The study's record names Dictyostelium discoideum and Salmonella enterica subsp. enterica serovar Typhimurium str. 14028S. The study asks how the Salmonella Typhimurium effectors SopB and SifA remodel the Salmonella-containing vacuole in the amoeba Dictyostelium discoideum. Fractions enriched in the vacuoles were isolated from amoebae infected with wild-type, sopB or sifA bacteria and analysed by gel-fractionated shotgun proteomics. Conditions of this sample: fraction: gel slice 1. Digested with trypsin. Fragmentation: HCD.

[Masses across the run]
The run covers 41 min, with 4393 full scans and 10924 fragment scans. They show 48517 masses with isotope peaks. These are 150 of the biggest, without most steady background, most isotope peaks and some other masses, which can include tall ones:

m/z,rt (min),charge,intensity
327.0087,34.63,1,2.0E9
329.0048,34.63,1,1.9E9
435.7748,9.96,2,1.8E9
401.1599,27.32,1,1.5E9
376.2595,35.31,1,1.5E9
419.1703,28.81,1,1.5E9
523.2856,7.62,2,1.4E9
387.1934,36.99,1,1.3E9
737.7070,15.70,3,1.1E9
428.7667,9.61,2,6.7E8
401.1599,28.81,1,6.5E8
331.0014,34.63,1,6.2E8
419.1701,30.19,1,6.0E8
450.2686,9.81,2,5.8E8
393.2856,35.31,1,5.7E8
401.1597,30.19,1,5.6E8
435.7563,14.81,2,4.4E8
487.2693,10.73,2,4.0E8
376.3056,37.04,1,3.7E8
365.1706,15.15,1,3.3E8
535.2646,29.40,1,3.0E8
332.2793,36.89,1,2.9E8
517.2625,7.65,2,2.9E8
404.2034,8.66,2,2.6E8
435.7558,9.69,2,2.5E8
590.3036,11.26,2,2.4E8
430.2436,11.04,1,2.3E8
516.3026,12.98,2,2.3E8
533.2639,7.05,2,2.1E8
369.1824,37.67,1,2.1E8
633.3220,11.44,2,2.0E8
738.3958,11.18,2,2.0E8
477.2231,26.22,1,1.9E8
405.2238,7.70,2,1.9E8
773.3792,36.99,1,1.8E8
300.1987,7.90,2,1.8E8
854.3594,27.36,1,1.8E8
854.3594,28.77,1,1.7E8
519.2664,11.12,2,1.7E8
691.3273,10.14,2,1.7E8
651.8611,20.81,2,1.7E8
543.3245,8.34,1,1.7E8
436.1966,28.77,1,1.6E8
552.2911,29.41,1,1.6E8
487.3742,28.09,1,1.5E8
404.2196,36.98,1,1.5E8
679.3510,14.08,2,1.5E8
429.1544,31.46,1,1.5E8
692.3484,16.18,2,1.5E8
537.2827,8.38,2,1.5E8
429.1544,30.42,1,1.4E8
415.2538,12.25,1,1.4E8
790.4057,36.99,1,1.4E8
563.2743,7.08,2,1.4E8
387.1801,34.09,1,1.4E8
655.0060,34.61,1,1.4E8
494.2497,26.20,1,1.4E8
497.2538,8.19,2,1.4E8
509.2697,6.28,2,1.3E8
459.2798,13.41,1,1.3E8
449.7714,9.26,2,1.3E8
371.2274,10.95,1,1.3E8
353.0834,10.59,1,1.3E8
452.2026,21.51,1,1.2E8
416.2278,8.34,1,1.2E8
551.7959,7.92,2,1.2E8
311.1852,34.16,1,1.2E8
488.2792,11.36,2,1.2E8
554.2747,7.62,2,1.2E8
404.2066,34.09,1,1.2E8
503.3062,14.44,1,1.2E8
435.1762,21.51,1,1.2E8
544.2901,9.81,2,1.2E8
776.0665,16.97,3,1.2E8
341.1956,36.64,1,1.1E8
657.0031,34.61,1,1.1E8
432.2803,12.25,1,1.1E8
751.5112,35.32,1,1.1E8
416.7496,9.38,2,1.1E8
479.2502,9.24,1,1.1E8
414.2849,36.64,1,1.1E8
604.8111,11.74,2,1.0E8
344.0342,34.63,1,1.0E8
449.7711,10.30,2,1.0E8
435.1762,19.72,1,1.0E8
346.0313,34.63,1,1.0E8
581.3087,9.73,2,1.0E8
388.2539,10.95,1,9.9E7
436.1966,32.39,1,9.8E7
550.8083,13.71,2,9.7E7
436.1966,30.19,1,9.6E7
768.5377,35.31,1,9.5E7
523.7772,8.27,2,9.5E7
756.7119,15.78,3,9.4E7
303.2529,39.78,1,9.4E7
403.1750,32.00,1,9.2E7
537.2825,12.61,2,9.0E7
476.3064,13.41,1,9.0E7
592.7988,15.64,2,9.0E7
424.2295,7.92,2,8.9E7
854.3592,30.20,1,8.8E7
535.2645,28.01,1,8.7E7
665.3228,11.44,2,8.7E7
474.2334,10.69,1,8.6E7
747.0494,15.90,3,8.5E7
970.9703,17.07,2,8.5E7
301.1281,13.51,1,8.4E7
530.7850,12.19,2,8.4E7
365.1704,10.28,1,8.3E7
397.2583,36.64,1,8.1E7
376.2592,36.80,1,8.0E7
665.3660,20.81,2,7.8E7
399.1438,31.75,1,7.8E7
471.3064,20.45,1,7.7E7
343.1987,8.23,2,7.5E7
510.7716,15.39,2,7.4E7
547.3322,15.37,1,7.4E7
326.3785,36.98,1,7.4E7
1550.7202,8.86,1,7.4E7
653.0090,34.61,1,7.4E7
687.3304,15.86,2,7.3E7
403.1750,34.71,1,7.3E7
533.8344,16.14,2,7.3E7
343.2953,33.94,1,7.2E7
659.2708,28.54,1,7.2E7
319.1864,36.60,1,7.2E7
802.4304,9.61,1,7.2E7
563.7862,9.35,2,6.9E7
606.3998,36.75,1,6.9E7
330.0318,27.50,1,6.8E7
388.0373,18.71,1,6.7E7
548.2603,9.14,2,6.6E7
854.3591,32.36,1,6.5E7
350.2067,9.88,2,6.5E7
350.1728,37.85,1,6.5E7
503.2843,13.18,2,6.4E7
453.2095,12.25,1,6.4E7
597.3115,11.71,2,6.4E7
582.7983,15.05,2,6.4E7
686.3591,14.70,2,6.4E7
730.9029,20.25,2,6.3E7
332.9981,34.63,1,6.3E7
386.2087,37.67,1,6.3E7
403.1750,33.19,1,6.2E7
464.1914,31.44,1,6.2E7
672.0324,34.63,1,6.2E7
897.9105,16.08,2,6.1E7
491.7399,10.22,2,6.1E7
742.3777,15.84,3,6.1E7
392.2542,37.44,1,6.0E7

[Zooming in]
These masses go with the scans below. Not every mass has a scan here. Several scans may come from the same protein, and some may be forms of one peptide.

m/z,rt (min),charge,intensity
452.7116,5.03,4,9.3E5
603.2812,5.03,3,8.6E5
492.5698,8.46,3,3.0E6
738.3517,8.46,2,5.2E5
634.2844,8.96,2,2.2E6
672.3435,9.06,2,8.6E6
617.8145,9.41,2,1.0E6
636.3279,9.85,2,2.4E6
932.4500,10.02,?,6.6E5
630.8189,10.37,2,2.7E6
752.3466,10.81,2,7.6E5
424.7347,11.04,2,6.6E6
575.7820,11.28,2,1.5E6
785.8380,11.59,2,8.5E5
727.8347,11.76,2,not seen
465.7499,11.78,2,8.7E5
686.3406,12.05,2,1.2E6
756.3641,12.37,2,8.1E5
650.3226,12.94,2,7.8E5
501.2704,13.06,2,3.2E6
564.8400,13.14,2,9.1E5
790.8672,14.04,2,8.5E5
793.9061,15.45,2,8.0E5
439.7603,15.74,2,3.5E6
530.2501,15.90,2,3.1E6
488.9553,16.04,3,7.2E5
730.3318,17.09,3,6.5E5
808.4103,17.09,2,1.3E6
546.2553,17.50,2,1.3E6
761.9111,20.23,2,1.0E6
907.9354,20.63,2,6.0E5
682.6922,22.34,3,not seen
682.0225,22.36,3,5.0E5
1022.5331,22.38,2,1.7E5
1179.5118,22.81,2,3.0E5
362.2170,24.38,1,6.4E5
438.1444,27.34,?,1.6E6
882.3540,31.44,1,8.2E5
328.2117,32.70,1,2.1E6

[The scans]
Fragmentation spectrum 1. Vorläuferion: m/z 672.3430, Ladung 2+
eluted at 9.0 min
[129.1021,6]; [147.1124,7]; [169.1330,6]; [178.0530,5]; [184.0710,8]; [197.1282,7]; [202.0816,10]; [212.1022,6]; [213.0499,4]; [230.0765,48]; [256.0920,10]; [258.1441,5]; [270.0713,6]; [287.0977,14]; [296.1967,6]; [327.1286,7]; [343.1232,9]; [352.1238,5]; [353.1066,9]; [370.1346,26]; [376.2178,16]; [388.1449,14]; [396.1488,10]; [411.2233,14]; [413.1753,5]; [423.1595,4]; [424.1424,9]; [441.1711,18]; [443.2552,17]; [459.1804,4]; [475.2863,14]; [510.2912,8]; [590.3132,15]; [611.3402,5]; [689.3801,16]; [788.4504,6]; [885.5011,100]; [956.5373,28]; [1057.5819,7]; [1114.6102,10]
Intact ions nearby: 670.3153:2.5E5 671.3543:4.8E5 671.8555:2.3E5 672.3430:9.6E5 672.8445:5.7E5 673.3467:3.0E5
Annotated peaks:
147.1124,y1 +K
376.2178,y3 +TQ
475.2863,y4 +V
590.3132,y5 +D
689.3801,y6 +V
788.4504,y7 +V
885.5011,y8 +P
443.2552,y8++
956.5373,y9 +A
1057.5819,y10 +T
1114.6102,y11 +G
230.0765,b2 +ND
287.0977,b3 +G
388.1449,b4 +T
459.1804,b5 +A
129.1021,y1-H2O
258.1441,y2-NH3
213.0499,b2-NH3
270.0713,b3-NH3
370.1346,b4-H2O
441.1711,b5-H2O
202.0816,a2
169.1330,int PV-CO
197.1282,int PV
296.1967,int PVV
411.2233,int PVVD
510.2912,int PVVDV
611.3402,int PVVDVT
Peptide candidates:
1) NDGTAPVVDVTQK, probability 0.99

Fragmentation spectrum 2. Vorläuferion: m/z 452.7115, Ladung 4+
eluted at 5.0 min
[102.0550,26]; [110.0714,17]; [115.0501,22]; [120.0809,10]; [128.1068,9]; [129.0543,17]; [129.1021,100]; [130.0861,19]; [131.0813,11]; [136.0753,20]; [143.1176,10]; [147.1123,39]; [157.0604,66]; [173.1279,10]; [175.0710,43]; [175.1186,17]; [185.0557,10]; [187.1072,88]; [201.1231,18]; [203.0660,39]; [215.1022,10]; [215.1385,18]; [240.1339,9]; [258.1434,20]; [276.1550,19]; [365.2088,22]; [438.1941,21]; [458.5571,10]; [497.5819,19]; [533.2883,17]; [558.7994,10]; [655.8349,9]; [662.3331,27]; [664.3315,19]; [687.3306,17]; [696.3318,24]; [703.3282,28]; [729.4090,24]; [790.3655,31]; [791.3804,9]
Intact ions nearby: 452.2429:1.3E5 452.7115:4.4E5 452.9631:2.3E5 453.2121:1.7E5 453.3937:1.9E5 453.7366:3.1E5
Annotated peaks:
147.1123,y1 +K
276.1550,y2 +E
533.2883,y4 +KE
729.4090,y6 +PV
365.2088,y6++
696.3318,y11++
497.5819,y12+++ +V
203.0660,b2 +SD
129.1021,y1-H2O
130.0861,y1-NH3
258.1434,y2-H2O
687.3306,y11-H2O++
185.0557,b2-H2O
175.0710,a2
102.0550,imm. E
Peptide candidates:
1) SDDVEM[Oxidation]KEEPVKEEK, probability 0.99

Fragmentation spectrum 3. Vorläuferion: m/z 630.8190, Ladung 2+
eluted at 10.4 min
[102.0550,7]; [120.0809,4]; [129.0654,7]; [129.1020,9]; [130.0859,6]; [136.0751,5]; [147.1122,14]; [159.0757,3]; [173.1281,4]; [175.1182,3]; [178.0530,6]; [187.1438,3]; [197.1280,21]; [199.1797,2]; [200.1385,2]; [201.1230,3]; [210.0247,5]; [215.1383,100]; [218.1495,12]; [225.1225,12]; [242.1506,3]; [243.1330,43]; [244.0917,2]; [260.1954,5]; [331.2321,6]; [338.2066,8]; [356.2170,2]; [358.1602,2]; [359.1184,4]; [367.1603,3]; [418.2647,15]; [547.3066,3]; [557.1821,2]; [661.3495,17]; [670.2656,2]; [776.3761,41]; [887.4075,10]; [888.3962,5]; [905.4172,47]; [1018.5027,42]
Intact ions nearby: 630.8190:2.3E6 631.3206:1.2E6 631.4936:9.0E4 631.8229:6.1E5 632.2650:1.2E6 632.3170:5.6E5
Annotated peaks:
147.1122,y1 +K
218.1495,y2 +A
331.2321,y3 +L
418.2647,y4 +S
547.3066,y5 +E
661.3495,y6 +N
776.3761,y7 +D
905.4172,y8 +E
1018.5027,y9 +L
243.1330,b2 +EI
356.2170,b3 +L
129.1020,y1-H2O
130.0859,y1-NH3
200.1385,y2-H2O
201.1230,y2-NH3
887.4075,y8-H2O
888.3962,y8-NH3
225.1225,b2-H2O
338.2066,b3-H2O
102.0550,a1
215.1383,a2
244.0917,int NE
358.1602,int LED
359.1184,int EDN
Peptide candidates:
1) EILEDNESLAK, probability 0.99

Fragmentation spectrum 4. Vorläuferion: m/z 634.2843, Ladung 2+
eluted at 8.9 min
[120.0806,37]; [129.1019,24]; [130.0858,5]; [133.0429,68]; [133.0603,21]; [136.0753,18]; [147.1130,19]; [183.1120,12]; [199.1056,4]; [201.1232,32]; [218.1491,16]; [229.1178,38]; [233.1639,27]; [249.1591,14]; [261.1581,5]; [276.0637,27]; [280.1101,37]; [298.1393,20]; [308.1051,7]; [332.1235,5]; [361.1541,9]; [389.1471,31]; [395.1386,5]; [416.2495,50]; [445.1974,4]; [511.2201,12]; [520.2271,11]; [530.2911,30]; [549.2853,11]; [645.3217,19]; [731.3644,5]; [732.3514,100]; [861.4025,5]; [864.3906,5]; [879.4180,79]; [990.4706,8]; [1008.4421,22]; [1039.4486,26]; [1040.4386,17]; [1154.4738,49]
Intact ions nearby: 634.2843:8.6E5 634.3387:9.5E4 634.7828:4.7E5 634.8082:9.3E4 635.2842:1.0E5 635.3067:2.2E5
Annotated peaks:
147.1130,y1 +K
218.1491,y2 +A
416.2495,y4 +PT
530.2911,y5 +N
645.3217,y6 +D
732.3514,y7 +S
879.4180,y8 +F
1039.4486,y9 +C[Carbamidomethyl]
520.2271,y9++
1154.4738,y10 +D
229.1178,b2 +ID
389.1471,b3 +C[Carbamidomethyl]
129.1019,y1-H2O
130.0858,y1-NH3
861.4025,y8-H2O
511.2201,y9-H2O++
201.1232,a2
361.1541,a3
199.1056,int PT
276.0637,int DC[Carbamidomethyl]
280.1101,int C[Carbamidomethyl]F-CO
308.1051,int C[Carbamidomethyl]F
395.1386,int C[Carbamidomethyl]FS
120.0806,imm. F
133.0429,imm. C(cam)
Peptide candidates:
1) IDC[Carbamidomethyl]FSDNPTAK, probability 0.99

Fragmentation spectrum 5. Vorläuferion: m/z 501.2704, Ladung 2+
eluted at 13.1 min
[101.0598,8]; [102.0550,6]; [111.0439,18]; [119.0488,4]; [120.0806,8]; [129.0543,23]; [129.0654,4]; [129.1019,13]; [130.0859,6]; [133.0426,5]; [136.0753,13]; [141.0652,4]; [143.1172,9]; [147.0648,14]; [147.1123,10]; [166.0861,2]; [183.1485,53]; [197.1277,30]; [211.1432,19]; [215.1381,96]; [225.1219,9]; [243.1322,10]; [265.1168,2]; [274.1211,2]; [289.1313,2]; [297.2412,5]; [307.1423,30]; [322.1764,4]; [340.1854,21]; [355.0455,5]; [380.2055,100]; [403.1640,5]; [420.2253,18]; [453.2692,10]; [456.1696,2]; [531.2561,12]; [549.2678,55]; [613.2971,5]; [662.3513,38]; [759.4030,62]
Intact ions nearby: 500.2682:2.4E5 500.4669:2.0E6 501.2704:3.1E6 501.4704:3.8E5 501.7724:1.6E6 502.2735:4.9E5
Annotated peaks:
147.1123,y1 +K
307.1423,y2 +C[Carbamidomethyl]
420.2253,y3 +L
549.2678,y4 +E
662.3513,y5 +I
759.4030,y6 +P
380.2055,y6++
243.1322,b2 +EL
340.1854,b3 +P
453.2692,b4 +I
129.1019,y1-H2O
130.0859,y1-NH3
289.1313,y2-H2O
531.2561,y4-H2O
225.1219,b2-H2O
322.1764,b3-H2O
102.0550,a1
215.1381,a2
183.1485,int LP-CO
211.1432,int LP
274.1211,int LC[Carbamidomethyl]
403.1640,int ELC[Carbamidomethyl]
613.2971,int PIELC[Carbamidomethyl]
133.0426,imm. C(cam)
Peptide candidates:
1) ELPIELC[Carbamidomethyl]K, probability 0.99

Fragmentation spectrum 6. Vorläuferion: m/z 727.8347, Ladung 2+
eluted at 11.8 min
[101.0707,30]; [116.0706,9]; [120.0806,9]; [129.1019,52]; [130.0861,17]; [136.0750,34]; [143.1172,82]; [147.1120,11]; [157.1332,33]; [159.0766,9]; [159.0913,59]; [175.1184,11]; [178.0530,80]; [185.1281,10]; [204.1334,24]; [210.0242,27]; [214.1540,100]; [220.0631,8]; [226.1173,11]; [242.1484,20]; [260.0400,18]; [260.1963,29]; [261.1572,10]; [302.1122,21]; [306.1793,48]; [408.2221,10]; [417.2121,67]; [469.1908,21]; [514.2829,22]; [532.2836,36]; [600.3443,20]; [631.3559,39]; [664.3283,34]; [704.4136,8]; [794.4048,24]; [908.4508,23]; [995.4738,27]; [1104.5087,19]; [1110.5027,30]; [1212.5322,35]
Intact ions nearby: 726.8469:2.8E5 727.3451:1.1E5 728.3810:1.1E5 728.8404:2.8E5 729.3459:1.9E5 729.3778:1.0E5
Annotated peaks:
175.1184,y1 +R
532.2836,y5
631.3559,y6 +V
794.4048,y7 +Y
908.4508,y8 +N
995.4738,y9 +S
1110.5027,y10 +D
159.0766,b2 +SA
514.2829,y5-H2O
242.1484,int VAA
136.0750,imm. Y
159.0913,imm. W
Peptide candidates:
1) SAWDSNYVAANTR, probability 0.99

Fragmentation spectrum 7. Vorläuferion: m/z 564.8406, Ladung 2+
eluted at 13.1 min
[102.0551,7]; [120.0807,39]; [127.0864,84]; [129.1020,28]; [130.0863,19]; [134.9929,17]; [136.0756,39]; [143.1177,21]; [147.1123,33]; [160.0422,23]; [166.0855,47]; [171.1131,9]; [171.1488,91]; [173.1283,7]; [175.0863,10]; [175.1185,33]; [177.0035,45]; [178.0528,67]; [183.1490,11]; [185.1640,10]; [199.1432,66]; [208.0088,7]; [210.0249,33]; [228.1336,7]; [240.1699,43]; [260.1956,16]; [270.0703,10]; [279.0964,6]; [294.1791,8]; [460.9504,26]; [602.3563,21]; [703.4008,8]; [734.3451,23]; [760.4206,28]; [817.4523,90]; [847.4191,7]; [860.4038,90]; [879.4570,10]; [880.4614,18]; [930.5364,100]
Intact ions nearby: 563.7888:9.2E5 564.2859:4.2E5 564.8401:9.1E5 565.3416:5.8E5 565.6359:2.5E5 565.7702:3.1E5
Annotated peaks:
175.1185,y1 +R
602.3563,y5
703.4008,y6 +T
760.4206,y7 +G
817.4523,y8 +G
930.5364,y9 +L
199.1432,b2 +VV
171.1488,a2
228.1336,int LGG
Peptide candidates:
1) VVLGGTSILNR, probability 0.99

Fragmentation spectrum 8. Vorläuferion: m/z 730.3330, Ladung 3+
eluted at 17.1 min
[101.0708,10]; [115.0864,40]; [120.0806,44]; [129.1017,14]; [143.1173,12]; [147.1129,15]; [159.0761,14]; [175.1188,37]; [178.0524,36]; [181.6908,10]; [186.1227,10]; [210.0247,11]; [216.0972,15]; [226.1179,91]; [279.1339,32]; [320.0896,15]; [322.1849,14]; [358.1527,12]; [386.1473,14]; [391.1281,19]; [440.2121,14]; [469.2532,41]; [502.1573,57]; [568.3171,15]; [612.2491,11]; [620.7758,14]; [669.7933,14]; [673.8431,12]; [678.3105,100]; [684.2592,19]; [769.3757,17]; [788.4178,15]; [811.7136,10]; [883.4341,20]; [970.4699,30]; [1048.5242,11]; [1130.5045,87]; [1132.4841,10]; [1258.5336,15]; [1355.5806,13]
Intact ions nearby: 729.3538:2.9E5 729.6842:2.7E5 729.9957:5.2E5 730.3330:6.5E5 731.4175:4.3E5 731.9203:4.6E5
Annotated peaks:
175.1188,y1 +R
322.1849,y2 +F
469.2532,y3 +F
568.3171,y4 +V
883.4341,y7 +NNS
970.4699,y8 +S
1130.5045,y9 +C[Carbamidomethyl]
678.3105,y11++ +PQ
620.7758,y10-H2O++
669.7933,y11-NH3++
769.3757,y13-H2O++
502.1573,b5-H2O
1355.5806,b13-CH4SO
226.1179,int PQ
320.0896,int GM[Oxidation]D
386.1473,int PQC[Carbamidomethyl]
391.1281,int AGM[Oxidation]D
101.0708,imm. Q
120.0806,imm. F
Peptide candidates:
1) EAGM[Oxidation]DLSIPQC[Carbamidomethyl]SNNSVFFR as its M+1 isotope, probability 0.90

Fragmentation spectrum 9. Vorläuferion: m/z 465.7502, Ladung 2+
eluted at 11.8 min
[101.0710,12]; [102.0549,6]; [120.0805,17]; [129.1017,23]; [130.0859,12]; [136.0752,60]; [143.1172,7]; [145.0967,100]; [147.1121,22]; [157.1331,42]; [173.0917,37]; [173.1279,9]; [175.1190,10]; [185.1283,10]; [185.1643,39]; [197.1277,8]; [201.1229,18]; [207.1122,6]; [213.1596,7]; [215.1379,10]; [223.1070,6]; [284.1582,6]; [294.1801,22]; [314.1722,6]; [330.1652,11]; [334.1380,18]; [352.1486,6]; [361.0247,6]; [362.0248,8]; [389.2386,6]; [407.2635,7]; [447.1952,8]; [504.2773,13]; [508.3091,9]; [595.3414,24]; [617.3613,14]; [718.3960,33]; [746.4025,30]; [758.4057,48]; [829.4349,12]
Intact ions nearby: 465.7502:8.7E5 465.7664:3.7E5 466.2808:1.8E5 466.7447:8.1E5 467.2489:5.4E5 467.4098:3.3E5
Annotated peaks:
147.1121,y1 +K
294.1801,y2 +F
407.2635,y3 +L
508.3091,y4 +T
595.3414,y5 +S
758.4057,y6 +Y
829.4349,y7 +A
173.0917,b2 +TA
129.1017,y1-H2O
130.0859,y1-NH3
145.0967,a2
197.1277,int TL-H2O
215.1379,int TL
334.1380,int YST-H2O
352.1486,int YST
120.0805,imm. F
136.0752,imm. Y
Peptide candidates:
1) TAYSTLFK, probability 0.99

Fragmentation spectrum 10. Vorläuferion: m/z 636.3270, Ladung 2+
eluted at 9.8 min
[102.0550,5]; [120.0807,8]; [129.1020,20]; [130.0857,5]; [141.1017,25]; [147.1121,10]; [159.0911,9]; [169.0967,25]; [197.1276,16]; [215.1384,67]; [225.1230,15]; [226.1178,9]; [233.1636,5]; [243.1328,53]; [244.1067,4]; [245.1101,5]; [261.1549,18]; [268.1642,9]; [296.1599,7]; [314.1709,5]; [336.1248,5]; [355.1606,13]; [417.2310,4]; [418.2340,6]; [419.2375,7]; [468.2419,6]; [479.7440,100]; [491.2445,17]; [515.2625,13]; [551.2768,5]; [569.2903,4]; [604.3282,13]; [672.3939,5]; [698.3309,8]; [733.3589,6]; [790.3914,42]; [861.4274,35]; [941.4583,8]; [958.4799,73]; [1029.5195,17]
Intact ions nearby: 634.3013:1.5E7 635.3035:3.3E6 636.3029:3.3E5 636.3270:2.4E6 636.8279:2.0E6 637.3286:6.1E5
Annotated peaks:
147.1121,y1 +K
261.1549,y2 +N
491.2445,y4 +TE
604.3282,y5 +L
790.3914,y7 +GE
861.4274,y8 +A
958.4799,y9 +P
479.7440,y9++
1029.5195,y10 +A
515.2625,y10++
243.1328,b2 +EL
314.1709,b3 +A
129.1020,y1-H2O
130.0857,y1-NH3
941.4583,y9-NH3
225.1230,b2-H2O
296.1599,b3-H2O
102.0550,a1
215.1384,a2
141.1017,int AP-CO
169.0967,int AP
226.1178,int PAG
355.1606,int PAGE
468.2419,int PAGEL
569.2903,int PAGELT
Peptide candidates:
1) ELAPAGELTENK, probability 0.99

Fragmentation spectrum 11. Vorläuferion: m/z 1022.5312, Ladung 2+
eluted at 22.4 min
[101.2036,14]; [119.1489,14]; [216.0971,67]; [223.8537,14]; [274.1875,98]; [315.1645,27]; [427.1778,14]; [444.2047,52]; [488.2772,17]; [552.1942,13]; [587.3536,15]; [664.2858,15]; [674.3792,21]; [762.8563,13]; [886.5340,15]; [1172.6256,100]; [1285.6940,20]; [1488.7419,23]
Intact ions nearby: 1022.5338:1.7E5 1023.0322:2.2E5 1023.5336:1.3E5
Annotated peaks:
274.1875,y2 +VR
488.2772,y4 +VD
587.3536,y5 +V
674.3792,y6 +S
886.5340,y8 +VL
1172.6256,y11 +GND
1285.6940,y12 +I
216.0971,b2 +TN
315.1645,b3 +V
444.2047,b4 +E
427.1778,b4-NH3
Peptide candidates:
1) TNVEISDIGNDVLSVVDVR, probability 0.99

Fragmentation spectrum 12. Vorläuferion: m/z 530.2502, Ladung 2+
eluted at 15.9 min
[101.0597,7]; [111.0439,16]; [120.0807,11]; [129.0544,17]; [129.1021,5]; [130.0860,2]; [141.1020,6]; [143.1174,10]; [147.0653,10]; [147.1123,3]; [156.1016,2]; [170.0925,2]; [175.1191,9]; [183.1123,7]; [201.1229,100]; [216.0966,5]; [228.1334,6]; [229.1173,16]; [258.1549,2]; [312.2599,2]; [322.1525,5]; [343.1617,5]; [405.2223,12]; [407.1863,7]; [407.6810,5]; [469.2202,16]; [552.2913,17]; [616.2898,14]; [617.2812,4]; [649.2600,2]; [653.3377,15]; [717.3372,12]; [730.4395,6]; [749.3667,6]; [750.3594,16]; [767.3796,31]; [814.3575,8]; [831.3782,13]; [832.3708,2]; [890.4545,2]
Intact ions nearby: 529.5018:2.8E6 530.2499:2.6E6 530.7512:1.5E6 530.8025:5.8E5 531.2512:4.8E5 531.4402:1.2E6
Annotated peaks:
175.1191,y1 +R
322.1525,y2 +M[Oxidation]
469.2202,y3 +F
616.2898,y4 +F
717.3372,y5 +T
831.3782,y6 +N
229.1173,b2 +DL
343.1617,b3 +N
258.1549,y2-CH4SO
405.2223,y3-CH4SO
552.2913,y4-CH4SO
653.3377,y5-CH4SO
767.3796,y6-CH4SO
814.3575,y6-NH3
407.1863,y6-H2O++
407.6810,y6-NH3++
201.1229,a2
216.0966,int NT
228.1334,int LN
120.0807,imm. F
Peptide candidates:
1) DLNTFFM[Oxidation]R, probability 0.99

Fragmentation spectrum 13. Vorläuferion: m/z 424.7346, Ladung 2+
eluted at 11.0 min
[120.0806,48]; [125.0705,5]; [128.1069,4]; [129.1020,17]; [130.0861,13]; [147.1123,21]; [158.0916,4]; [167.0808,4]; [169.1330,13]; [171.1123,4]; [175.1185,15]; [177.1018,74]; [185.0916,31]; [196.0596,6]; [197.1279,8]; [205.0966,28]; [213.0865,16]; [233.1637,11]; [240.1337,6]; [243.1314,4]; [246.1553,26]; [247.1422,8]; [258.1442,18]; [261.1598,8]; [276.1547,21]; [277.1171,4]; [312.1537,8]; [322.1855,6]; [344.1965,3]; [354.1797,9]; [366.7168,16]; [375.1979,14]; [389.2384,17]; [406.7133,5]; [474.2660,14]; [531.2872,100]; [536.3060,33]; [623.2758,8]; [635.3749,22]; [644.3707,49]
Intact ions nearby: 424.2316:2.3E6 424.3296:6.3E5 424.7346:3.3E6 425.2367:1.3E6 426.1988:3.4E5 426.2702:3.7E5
Annotated peaks:
175.1185,y1 +R
246.1553,y2 +A
531.2872,y5 +GVE
644.3707,y6 +L
205.0966,b2 +GF
375.1979,b4 +LG
474.2660,b5 +V
158.0916,y1-NH3
177.1018,a2
171.1123,int LG
233.1637,int FL-CO
261.1598,int FL
120.0806,imm. F
Peptide candidates:
1) GFLGVEAR, probability 0.99

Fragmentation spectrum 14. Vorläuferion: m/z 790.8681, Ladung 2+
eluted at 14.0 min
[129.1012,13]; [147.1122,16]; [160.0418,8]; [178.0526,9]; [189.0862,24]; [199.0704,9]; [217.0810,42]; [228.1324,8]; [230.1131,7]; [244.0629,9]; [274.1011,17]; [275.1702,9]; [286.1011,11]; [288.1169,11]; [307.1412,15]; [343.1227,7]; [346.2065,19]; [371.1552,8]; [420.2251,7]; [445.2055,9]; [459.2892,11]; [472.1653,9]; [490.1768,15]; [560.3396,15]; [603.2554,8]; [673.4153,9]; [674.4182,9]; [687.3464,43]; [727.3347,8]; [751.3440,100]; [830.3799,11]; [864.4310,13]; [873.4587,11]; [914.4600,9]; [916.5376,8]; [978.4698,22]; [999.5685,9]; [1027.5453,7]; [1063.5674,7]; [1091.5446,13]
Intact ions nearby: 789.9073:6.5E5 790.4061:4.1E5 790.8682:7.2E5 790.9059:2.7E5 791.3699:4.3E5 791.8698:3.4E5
Annotated peaks:
147.1122,y1 +K
307.1412,y2 +C[Carbamidomethyl]
420.2251,y3 +I
751.3440,y6 +PSM[Oxidation]
864.4310,y7 +I
978.4698,y8 +N
1091.5446,y9 +L
217.0810,b2 +DT
490.1768,b5 +SGE
603.2554,b6 +L
830.3799,b8 +NI
129.1012,y1-H2O
687.3464,y6-CH4SO
199.0704,b2-H2O
286.1011,b3-H2O
343.1227,b4-H2O
472.1653,b5-H2O
189.0862,a2
228.1324,int LN
274.1011,int SGE
Peptide candidates:
1) DTSGELNIPSM[Oxidation]IC[Carbamidomethyl]K, probability 0.99
Probable co-eluting peptide: SEATQM[Oxidation]ELLTLAQK, charge 2, m/z 789.90; its peaks: y2 275.1702, b3 288.1169, y3 346.2065, y4 459.2892, y5 560.3396

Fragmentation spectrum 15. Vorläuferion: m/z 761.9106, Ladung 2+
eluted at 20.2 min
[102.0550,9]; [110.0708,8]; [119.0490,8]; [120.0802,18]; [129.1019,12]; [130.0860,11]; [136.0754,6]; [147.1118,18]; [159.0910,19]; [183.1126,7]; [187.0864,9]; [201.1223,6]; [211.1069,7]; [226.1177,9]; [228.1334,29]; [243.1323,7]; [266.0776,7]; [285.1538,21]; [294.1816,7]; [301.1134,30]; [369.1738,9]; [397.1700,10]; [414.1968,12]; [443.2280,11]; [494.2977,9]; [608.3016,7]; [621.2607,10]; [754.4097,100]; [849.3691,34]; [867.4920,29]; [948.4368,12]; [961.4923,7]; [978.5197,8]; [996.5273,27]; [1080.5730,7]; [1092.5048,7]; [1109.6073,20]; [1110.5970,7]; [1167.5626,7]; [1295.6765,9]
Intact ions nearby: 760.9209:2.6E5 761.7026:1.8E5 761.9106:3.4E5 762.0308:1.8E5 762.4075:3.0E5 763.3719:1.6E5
Annotated peaks:
147.1118,y1 +K
294.1816,y2 +F
494.2977,y4 +SL
754.4097,y6 +PY
867.4920,y7 +I
996.5273,y8 +E
1109.6073,y9 +I
1295.6765,y11 +GE
228.1334,b2 +IN
285.1538,b3 +G
414.1968,b4 +E
129.1019,y1-H2O
130.0860,y1-NH3
978.5197,y8-H2O
211.1069,b2-NH3
397.1700,b4-NH3
183.1126,int SL-H2O
201.1223,int SL
243.1323,int EI
301.1134,int NGE
608.3016,int PYSLF
102.0550,imm. E
120.0802,imm. F
136.0754,imm. Y
Peptide candidates:
1) INGEIEIPYSLFK, probability 0.99

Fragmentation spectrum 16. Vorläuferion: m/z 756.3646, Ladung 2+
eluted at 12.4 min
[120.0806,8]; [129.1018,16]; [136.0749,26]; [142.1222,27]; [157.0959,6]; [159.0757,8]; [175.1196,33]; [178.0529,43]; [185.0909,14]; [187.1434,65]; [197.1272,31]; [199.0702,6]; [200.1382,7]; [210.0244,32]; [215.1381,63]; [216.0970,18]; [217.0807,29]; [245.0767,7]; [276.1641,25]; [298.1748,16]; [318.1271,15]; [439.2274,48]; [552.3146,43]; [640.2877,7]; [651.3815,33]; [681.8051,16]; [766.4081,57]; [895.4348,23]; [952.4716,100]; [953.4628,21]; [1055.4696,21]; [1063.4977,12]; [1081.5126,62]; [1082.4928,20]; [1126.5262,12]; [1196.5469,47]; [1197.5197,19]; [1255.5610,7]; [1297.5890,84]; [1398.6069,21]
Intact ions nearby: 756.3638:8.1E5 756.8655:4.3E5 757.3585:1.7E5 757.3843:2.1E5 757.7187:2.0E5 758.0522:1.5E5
Annotated peaks:
175.1196,y1 +R
276.1641,y2 +T
439.2274,y3 +Y
552.3146,y4 +L
651.3815,y5 +V
766.4081,y6 +D
952.4716,y8 +GE
1081.5126,y9 +E
1196.5469,y10 +D
1297.5890,y11 +T
215.1381,b2 +IT
1063.4977,y9-H2O
640.2877,y11-H2O++
197.1272,b2-H2O
298.1748,b3-H2O
1055.4696,b10-H2O
187.1434,a2
199.0702,int TD-H2O
217.0807,int TD
245.0767,int DE
318.1271,int TTD
136.0749,imm. Y
Peptide candidates:
1) ITTDEGEDVLYTR, probability 0.99

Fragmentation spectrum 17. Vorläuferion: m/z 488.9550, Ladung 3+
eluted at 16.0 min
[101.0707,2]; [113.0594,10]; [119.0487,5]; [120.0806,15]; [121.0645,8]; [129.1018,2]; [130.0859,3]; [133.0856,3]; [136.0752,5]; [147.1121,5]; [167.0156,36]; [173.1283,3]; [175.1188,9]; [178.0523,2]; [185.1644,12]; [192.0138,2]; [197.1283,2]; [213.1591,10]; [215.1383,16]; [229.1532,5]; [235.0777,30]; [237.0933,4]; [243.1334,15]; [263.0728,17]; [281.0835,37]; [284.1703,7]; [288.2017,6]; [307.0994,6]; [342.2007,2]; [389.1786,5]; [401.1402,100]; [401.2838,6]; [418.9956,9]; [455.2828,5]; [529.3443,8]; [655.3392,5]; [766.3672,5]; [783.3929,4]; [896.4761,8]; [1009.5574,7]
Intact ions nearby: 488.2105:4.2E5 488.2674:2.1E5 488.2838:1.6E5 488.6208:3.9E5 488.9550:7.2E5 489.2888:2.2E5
Annotated peaks:
147.1121,y1 +K
284.1703,y2 +H
655.3392,y5 +EEL
783.3929,y6 +Q
896.4761,y7 +L
1009.5574,y8 +I
243.1334,b2 +IE
455.2828,b4 +IV
129.1018,y1-H2O
130.0859,y1-NH3
766.3672,y6-NH3
215.1383,a2
101.0707,imm. Q
Peptide candidates:
1) IEIVILQEELHK as its M+1 isotope, probability 0.99

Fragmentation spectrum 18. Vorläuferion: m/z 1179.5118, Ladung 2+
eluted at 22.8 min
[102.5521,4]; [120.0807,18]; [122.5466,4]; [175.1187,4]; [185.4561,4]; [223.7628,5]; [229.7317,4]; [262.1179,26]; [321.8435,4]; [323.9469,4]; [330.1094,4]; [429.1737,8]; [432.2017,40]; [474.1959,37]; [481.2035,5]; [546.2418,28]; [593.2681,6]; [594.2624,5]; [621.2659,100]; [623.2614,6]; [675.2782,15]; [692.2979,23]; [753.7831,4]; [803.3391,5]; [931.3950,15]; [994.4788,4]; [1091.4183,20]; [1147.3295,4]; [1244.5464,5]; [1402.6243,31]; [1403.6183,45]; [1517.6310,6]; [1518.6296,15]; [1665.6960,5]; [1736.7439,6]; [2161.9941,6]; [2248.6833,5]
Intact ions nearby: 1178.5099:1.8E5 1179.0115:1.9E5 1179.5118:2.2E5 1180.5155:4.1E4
Annotated peaks: -
Peptide candidates: unknown

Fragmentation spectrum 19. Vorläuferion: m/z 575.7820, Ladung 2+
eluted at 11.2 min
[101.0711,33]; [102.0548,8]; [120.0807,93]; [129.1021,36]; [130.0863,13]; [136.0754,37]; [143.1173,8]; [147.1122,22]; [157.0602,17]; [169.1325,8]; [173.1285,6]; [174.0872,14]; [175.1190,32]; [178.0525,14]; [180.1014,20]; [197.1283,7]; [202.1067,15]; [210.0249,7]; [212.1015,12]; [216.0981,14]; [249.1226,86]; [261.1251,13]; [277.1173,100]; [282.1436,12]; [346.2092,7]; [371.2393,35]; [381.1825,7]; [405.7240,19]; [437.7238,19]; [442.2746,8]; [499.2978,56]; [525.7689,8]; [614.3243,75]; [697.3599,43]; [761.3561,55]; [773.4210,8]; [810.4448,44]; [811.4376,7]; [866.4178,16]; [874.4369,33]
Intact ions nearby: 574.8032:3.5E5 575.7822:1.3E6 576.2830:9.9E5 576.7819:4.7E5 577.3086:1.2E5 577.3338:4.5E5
Annotated peaks:
175.1190,y1 +R
371.2393,y3 +PV
442.2746,y4 +A
499.2978,y5 +G
614.3243,y6 +D
761.3561,y7 +M[Oxidation]
381.1825,y7++
874.4369,y8 +I
437.7238,y8++
277.1173,b2 +FE
697.3599,y7-CH4SO
810.4448,y8-CH4SO
405.7240,y8-CH4SO++
249.1226,a2
169.1325,int PV-CO
197.1283,int PV
261.1251,int IM[Oxidation]
102.0548,imm. E
120.0807,imm. F
Peptide candidates:
1) FEIM[Oxidation]DGAPVR, probability 0.99

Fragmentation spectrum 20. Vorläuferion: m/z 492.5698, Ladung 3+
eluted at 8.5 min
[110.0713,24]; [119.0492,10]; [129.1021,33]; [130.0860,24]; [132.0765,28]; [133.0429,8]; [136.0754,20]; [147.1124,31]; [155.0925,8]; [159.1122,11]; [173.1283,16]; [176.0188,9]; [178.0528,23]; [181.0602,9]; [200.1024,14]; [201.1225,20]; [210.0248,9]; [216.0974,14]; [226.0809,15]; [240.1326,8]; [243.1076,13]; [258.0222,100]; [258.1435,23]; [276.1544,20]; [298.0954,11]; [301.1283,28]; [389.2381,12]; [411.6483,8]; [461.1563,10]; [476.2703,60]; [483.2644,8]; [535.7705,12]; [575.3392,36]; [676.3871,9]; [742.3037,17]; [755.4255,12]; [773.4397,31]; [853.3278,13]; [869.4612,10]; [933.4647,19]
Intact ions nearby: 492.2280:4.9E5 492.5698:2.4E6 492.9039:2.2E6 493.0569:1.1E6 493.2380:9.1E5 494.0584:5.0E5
Annotated peaks:
147.1124,y1 +K
276.1544,y2 +E
389.2381,y3 +L
476.2703,y4 +S
575.3392,y5 +V
676.3871,y6 +T
773.4397,y7 +P
933.4647,y8 +C[Carbamidomethyl]
535.7705,y9++ +H
243.1076,b2 +NQ
129.1021,y1-H2O
130.0860,y1-NH3
258.1435,y2-H2O
755.4255,y7-H2O
226.0809,b2-NH3
173.1283,int TV-CO
201.1225,int TV
298.0954,int HC[Carbamidomethyl]
301.1283,int YH
461.1563,int YHC[Carbamidomethyl]
110.0713,imm. H
133.0429,imm. C(cam)
136.0754,imm. Y
Peptide candidates:
1) NQYHC[Carbamidomethyl]PTVSLEK, probability 0.99

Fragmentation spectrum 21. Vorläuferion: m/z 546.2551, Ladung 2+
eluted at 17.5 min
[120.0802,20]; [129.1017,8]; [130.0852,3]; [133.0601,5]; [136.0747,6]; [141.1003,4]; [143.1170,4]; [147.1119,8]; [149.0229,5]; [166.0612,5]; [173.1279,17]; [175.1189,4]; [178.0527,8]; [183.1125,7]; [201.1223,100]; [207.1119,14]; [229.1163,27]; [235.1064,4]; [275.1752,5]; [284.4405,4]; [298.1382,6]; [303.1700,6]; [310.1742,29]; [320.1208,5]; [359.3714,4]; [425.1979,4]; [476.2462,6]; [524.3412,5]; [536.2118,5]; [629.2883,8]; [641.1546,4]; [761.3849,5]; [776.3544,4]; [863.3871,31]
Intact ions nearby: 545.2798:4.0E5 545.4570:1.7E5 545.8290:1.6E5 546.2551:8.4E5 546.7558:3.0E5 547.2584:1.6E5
Annotated peaks:
147.1119,y1 +K
310.1742,y2 +Y
425.1979,y3 +D
629.2883,y5 +GF
776.3544,y6 +F
863.3871,y7 +S
229.1163,b2 +DL
129.1017,y1-H2O
130.0852,y1-NH3
298.1382,b3-H2O
201.1223,a2
207.1119,int SF-CO
235.1064,int SF
320.1208,int GFD
120.0802,imm. F
136.0747,imm. Y
Peptide candidates:
1) DLSFGFDYK, probability 0.95

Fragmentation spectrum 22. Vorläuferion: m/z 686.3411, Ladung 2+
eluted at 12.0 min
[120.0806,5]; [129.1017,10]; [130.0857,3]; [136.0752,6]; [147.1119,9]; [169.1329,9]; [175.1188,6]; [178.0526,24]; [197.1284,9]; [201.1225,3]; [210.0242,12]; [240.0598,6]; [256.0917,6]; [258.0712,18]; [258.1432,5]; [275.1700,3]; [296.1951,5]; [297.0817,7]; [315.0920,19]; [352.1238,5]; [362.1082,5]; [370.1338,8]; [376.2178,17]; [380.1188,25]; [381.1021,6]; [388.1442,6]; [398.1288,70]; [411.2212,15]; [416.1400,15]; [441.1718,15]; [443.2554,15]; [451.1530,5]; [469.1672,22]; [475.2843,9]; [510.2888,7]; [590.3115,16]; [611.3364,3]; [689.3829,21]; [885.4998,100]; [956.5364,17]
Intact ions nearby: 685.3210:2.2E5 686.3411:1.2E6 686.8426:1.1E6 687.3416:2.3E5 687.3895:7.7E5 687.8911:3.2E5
Against scan 1, the neutral mass is about 28.00 Da heavier. Shared peaks include scan 1's y1, y3, y4, y5, y6, y8, y8++ and y9. Shifted by that mass: scan 1's b2 to 258.0712, b3 to 315.0920, b4 to 416.1400.
Annotated peaks:
147.1119,y1 +K
275.1700,y2 +Q
376.2178,y3 +T
475.2843,y4 +V
590.3115,y5 +D
689.3829,y6 +V
885.4998,y8 +PV
443.2554,y8++
956.5364,y9 +A
258.0712,b2 +[Formyl]-ND
315.0920,b3 +G
416.1400,b4 +T
129.1017,y1-H2O
130.0857,y1-NH3
258.1432,y2-NH3
240.0598,b2-H2O
297.0817,b3-H2O
398.1288,b4-H2O
469.1672,b5-H2O
388.1442,a4
169.1329,int PV-CO
197.1284,int PV
201.1225,int VT
296.1951,int PVV
411.2212,int PVVD
510.2888,int PVVDV
611.3364,int PVVDVT
Peptide candidates:
1) [Formyl]-NDGTAPVVDVTQK, probability 0.85
2) none of these, probability 0.15

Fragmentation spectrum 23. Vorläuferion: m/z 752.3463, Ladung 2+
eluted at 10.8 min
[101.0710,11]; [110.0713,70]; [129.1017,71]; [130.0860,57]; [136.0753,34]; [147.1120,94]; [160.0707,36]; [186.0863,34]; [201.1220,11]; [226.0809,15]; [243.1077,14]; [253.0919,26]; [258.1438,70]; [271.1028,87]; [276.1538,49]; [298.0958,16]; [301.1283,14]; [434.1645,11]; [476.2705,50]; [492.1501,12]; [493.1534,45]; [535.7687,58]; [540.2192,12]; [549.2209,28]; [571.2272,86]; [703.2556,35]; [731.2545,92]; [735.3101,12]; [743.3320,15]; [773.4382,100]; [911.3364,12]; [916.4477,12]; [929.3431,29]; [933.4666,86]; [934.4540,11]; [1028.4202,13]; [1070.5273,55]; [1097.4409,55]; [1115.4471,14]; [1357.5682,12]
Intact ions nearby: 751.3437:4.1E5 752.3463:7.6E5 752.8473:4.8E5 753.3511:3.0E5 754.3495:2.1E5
Relative to scan 20, this peptide measures about 27.99 Da heavier. Recurring here: that scan's y1, y2, y4, y7, y8 and y9++. Shifted by that mass: that scan's b2 to 271.1028.
Annotated peaks:
147.1120,y1 +K
276.1538,y2 +E
476.2705,y4 +SL
773.4382,y7 +PTV
933.4666,y8 +C[Carbamidomethyl]
1070.5273,y9 +H
535.7687,y9++
271.1028,b2 +[Formyl]-NQ
434.1645,b3 +Y
571.2272,b4 +H
731.2545,b5 +C[Carbamidomethyl]
929.3431,b7 +PT
1028.4202,b8 +V
1115.4471,b9 +S
1357.5682,b11 +LE
129.1017,y1-H2O
130.0860,y1-NH3
258.1438,y2-H2O
916.4477,y8-NH3
253.0919,b2-H2O
911.3364,b7-H2O
1097.4409,b9-H2O
549.2209,b9-H2O++
243.1077,a2
703.2556,a5
743.3320,prec-H2O++
201.1220,int TV
298.0958,int HC[Carbamidomethyl]
301.1283,int YH
101.0710,imm. Q
110.0713,imm. H
136.0753,imm. Y
Peptide candidates:
1) [Formyl]-NQYHC[Carbamidomethyl]PTVSLEK, probability 0.70
2) none of these, probability 0.30

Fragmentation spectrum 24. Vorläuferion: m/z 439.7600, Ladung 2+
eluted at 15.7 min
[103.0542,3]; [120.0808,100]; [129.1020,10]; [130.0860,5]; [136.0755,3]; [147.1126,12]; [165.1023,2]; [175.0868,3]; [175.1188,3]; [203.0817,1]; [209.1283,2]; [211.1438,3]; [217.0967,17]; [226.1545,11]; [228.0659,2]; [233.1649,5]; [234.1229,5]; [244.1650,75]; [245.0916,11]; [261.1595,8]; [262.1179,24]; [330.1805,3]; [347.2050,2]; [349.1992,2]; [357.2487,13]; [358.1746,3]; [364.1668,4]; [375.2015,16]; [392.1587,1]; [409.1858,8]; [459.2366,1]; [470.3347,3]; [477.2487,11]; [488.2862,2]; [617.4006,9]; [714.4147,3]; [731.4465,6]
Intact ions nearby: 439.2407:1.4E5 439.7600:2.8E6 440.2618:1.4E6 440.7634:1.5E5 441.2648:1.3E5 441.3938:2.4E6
Annotated peaks:
147.1126,y1 +K
244.1650,y2 +P
357.2487,y3 +I
470.3347,y4 +I
617.4006,y5 +F
731.4465,y6 +N
262.1179,b2 +FN
409.1858,b3 +F
129.1020,y1-H2O
130.0860,y1-NH3
226.1545,y2-H2O
714.4147,y6-NH3
245.0916,b2-NH3
392.1587,b3-NH3
234.1229,a2
211.1438,int IP
233.1649,int FI-CO
261.1595,int FI
375.2015,int NFI
488.2862,int NFII
120.0808,imm. F
Peptide candidates:
1) FNFIIPK, probability 0.99

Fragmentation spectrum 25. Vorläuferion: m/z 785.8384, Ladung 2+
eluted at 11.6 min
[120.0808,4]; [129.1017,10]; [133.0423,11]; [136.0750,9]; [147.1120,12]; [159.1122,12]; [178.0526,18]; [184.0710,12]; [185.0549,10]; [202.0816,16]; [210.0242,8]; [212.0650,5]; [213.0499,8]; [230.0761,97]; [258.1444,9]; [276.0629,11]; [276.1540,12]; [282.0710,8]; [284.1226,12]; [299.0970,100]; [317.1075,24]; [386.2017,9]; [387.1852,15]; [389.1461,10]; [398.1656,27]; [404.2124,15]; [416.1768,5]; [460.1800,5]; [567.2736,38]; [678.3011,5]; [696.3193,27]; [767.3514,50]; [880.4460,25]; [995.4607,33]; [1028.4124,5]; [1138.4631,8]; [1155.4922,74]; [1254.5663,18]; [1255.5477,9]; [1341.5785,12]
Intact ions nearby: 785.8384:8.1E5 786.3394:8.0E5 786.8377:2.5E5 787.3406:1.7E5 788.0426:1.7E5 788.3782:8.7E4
Annotated peaks:
147.1120,y1 +K
276.1540,y2 +E
404.2124,y3 +Q
567.2736,y4 +Y
696.3193,y5 +E
767.3514,y6 +A
880.4460,y7 +L
995.4607,y8 +D
1155.4922,y9 +C[Carbamidomethyl]
1254.5663,y10 +V
1341.5785,y11 +S
230.0761,b2 +ND
317.1075,b3 +S
416.1768,b4 +V
129.1017,y1-H2O
258.1444,y2-H2O
386.2017,y3-H2O
387.1852,y3-NH3
678.3011,y5-H2O
1138.4631,y9-NH3
212.0650,b2-H2O
213.0499,b2-NH3
299.0970,b3-H2O
398.1656,b4-H2O
202.0816,a2
276.0629,int C[Carbamidomethyl]D
389.1461,int C[Carbamidomethyl]DL
460.1800,int C[Carbamidomethyl]DLA
133.0423,imm. C(cam)
136.0750,imm. Y
Peptide candidates:
1) NDSVC[Carbamidomethyl]DLAEYQEK, probability 0.99

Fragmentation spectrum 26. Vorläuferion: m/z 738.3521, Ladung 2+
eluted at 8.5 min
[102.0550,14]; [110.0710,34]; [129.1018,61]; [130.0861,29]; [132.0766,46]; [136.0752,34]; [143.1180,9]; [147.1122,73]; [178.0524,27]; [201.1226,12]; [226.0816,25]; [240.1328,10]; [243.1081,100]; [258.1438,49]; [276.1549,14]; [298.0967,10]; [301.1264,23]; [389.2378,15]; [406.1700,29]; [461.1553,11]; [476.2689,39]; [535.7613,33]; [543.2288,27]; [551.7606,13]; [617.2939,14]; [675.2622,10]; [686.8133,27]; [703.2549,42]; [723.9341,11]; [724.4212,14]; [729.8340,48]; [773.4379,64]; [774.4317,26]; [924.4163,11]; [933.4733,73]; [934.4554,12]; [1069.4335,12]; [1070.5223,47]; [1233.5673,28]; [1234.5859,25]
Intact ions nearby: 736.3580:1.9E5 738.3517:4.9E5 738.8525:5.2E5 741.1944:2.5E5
Same neutral mass as scan 20, at another charge and at about the same time. Recurring here: scan 20's b2, y1, y2, y3, y4, y7, y8 and y9++.
Annotated peaks:
147.1122,y1 +K
276.1549,y2 +E
389.2378,y3 +L
476.2689,y4 +S
773.4379,y7 +PTV
933.4733,y8 +C[Carbamidomethyl]
1070.5223,y9 +H
535.7613,y9++
617.2939,y10++ +Y
243.1081,b2 +NQ
406.1700,b3 +Y
543.2288,b4 +H
703.2549,b5 +C[Carbamidomethyl]
129.1018,y1-H2O
130.0861,y1-NH3
258.1438,y2-H2O
226.0816,b2-NH3
675.2622,a5
729.8340,prec-NH3++
201.1226,int TV
298.0967,int HC[Carbamidomethyl]
301.1264,int YH
461.1553,int YHC[Carbamidomethyl]
102.0550,imm. E
110.0710,imm. H
136.0752,imm. Y
Peptide candidates:
1) NQYHC[Carbamidomethyl]PTVSLEK, probability 0.99

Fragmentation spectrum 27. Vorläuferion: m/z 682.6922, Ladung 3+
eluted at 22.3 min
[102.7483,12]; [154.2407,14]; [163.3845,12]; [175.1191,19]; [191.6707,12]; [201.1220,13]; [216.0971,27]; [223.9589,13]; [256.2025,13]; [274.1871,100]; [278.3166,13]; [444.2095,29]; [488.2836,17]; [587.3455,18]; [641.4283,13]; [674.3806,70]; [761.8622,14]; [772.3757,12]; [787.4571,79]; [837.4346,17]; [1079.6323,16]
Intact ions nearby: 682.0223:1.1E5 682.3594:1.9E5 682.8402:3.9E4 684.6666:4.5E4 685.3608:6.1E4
Annotated peaks:
175.1191,y1 +R
274.1871,y2 +V
488.2836,y4 +VD
587.3455,y5 +V
674.3806,y6 +S
787.4571,y7 +L
216.0971,b2 +TN
444.2095,b4 +VE
201.1220,int IS
Peptide candidates:
1) TNVEISDIGNDVLSVVDVR as its M+2 isotope, probability 0.90

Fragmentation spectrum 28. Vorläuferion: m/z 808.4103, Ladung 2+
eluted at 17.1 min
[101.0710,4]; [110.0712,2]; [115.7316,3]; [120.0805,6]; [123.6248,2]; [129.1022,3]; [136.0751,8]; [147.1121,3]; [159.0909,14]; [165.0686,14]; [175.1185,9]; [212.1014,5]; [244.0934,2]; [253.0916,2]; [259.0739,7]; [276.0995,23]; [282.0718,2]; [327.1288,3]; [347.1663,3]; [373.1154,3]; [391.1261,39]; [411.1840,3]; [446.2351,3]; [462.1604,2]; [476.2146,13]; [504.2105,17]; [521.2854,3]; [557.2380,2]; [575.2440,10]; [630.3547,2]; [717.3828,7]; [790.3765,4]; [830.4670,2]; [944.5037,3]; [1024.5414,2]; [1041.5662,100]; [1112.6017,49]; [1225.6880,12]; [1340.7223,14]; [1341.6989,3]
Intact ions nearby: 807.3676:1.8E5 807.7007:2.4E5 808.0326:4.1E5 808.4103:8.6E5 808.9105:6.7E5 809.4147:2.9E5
Annotated peaks:
175.1185,y1 +R
347.1663,y3 +GD
446.2351,y4 +V
630.3547,y6 +AL
717.3828,y7 +S
830.4670,y8 +L
944.5037,y9 +N
1041.5662,y10 +P
521.2854,y10++
1112.6017,y11 +A
1225.6880,y12 +I
1340.7223,y13 +D
276.0995,b2 +M[Oxidation]Q
391.1261,b3 +D
504.2105,b4 +I
575.2440,b5 +A
1024.5414,y10-NH3
212.1014,b2-CH4SO
259.0739,b2-NH3
327.1288,b3-CH4SO
373.1154,b3-H2O
557.2380,b5-H2O
476.2146,a4
244.0934,int QD
101.0710,imm. Q
Peptide candidates:
1) M[Oxidation]QDIAPNLSALVGDR, probability 0.99

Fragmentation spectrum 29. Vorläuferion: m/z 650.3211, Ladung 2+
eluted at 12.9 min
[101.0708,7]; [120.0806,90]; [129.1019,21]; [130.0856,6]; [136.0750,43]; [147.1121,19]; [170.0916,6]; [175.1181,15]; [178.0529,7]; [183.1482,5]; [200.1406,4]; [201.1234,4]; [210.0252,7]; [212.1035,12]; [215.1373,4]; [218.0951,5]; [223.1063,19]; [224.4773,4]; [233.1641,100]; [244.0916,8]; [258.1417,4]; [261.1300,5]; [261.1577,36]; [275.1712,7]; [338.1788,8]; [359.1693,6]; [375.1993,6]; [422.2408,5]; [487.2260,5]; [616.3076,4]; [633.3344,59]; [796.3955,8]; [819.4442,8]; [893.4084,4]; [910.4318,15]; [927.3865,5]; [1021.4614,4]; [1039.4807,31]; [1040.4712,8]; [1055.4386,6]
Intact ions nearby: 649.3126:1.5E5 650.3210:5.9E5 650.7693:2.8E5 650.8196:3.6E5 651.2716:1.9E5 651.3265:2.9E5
Annotated peaks:
147.1121,y1 +K
275.1712,y2 +Q
422.2408,y3 +F
633.3344,y5 +PN
796.3955,y6 +Y
910.4318,y7 +N
1039.4807,y8 +E
261.1577,b2 +FI
129.1019,y1-H2O
130.0856,y1-NH3
258.1417,y2-NH3
616.3076,y5-NH3
893.4084,y7-NH3
1021.4614,y8-H2O
233.1641,a2
212.1035,int PN
244.0916,int EN
359.1693,int PNF
487.2260,int PNFQ
101.0708,imm. Q
120.0806,imm. F
136.0750,imm. Y
Peptide candidates:
1) FIENYPNFQK, probability 0.98

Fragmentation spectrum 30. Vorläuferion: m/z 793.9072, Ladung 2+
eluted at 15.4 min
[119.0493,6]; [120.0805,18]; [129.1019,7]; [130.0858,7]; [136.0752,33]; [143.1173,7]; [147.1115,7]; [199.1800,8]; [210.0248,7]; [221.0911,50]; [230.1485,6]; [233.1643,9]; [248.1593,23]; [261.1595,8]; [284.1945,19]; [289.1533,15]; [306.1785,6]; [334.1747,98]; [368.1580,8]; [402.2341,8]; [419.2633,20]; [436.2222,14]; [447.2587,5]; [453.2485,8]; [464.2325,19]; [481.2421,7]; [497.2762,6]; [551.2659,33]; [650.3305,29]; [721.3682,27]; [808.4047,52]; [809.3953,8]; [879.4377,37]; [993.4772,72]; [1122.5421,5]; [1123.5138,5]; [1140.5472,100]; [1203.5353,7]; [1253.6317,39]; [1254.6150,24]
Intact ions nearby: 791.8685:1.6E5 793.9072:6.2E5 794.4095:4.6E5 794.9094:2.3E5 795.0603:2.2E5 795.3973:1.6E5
Annotated peaks:
147.1115,y1 +K
248.1593,y2 +T
464.2325,y4 +SE
551.2659,y5 +S
650.3305,y6 +V
721.3682,y7 +A
808.4047,y8 +S
879.4377,y9 +A
993.4772,y10 +N
1140.5472,y11 +F
1253.6317,y12 +I
221.0911,b2 +YG
334.1747,b3 +I
447.2587,b4 +I
129.1019,y1-H2O
130.0858,y1-NH3
230.1485,y2-H2O
1122.5421,y11-H2O
1123.5138,y11-NH3
306.1785,a3
419.2633,a4
233.1643,int IF-CO
261.1595,int IF
284.1945,int GII
120.0805,imm. F
136.0752,imm. Y
Peptide candidates:
1) YGIIFNASAVSSETK, probability 0.99

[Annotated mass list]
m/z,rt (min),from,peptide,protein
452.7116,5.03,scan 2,SDDVEM[Oxidation]KEEPVKEEK,nop56
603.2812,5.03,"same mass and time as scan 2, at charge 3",SDDVEM[Oxidation]KEEPVKEEK,nop56
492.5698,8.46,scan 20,NQYHC[Carbamidomethyl]PTVSLEK,rpl27a
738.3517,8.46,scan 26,NQYHC[Carbamidomethyl]PTVSLEK,rpl27a
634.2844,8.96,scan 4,IDC[Carbamidomethyl]FSDNPTAK,nop56
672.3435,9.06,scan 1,NDGTAPVVDVTQK,rpl27a
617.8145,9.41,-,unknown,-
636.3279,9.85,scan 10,ELAPAGELTENK,vps26
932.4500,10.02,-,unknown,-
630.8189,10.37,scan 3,EILEDNESLAK,nop56
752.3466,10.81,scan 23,[Formyl]-NQYHC[Carbamidomethyl]PTVSLEK (uncertain),"rpl27a, if the peptide is right"
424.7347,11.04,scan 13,GFLGVEAR,Uncharacterized protein (Q55CN9)
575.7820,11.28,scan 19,FEIM[Oxidation]DGAPVR,vps26
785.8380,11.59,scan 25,NDSVC[Carbamidomethyl]DLAEYQEK,Uncharacterized protein (Q55CN9)
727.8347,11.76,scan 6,SAWDSNYVAANTR,corA
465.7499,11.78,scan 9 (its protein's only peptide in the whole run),TAYSTLFK,nxnA (rests on one peptide)
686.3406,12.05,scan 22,[Formyl]-NDGTAPVVDVTQK,rpl27a
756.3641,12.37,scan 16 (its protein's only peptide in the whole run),ITTDEGEDVLYTR,p2xA (rests on one peptide)
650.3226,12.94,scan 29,FIENYPNFQK,vps45
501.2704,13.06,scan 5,ELPIELC[Carbamidomethyl]K,Uncharacterized protein (Q55CN9)
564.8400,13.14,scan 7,VVLGGTSILNR,vps45
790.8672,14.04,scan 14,DTSGELNIPSM[Oxidation]IC[Carbamidomethyl]K,Uncharacterized protein (Q55CN9)
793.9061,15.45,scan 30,YGIIFNASAVSSETK,nop56
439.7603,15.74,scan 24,FNFIIPK,Uncharacterized protein (Q55CN9)
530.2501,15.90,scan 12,DLNTFFM[Oxidation]R,nop56
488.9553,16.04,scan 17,IEIVILQEELHK as its M+1 isotope,Uncharacterized protein (Q55CN9)
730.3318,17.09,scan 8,EAGM[Oxidation]DLSIPQC[Carbamidomethyl]SNNSVFFR as its M+1 isotope,Uncharacterized protein (Q55CN9)
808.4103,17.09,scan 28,M[Oxidation]QDIAPNLSALVGDR,nop56
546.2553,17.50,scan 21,DLSFGFDYK,Uncharacterized protein (Q55CN9)
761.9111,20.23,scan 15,INGEIEIPYSLFK,Uncharacterized protein (Q55CN9)
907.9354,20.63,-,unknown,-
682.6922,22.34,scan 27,TNVEISDIGNDVLSVVDVR as its M+2 isotope,Uncharacterized protein (Q55CN9)
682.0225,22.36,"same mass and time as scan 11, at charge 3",TNVEISDIGNDVLSVVDVR,Uncharacterized protein (Q55CN9)
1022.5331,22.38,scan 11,TNVEISDIGNDVLSVVDVR,Uncharacterized protein (Q55CN9)
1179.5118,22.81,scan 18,unknown,-
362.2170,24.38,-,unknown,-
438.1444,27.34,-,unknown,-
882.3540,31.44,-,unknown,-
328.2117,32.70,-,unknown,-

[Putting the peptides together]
- Scans 1, 20, 22 and 26: 2 peptides of Large ribosomal subunit protein uL15 (rpl27a, P48160). These scans cover residues 66-77 and 94-106 of its 148 residues. Scan 23 may belong here too.
- Scans 2, 3, 4, 12, 28 and 30: 6 peptides of Nucleolar protein 56 (nop56, Q54MT2). These scans cover residues 179-186, 231-241, 288-302, 347-361, 380-390 and 473-487 of its 540 residues.
- Scans 5, 8, 11, 13, 14, 15, 17, 21, 24, 25 and 27: 10 peptides of Uncharacterized protein (DDB_G0269976, Q55CN9). These scans cover residues 5-17, 147-165, 349-362, 371-405, 521-532, 542-548, 617-629 and 684-692 of its 700 residues.
- Scans 7 and 29: 2 peptides of Vacuolar protein sorting-associated protein 45 (vps45, Q54GE3). These scans cover residues 316-325 and 531-541 of its 563 residues.
- Scans 10 and 19: 2 peptides of Vacuolar protein sorting-associated protein 26 (vps26, Q55CA0). These scans cover residues 94-105 and 234-243 of its 349 residues.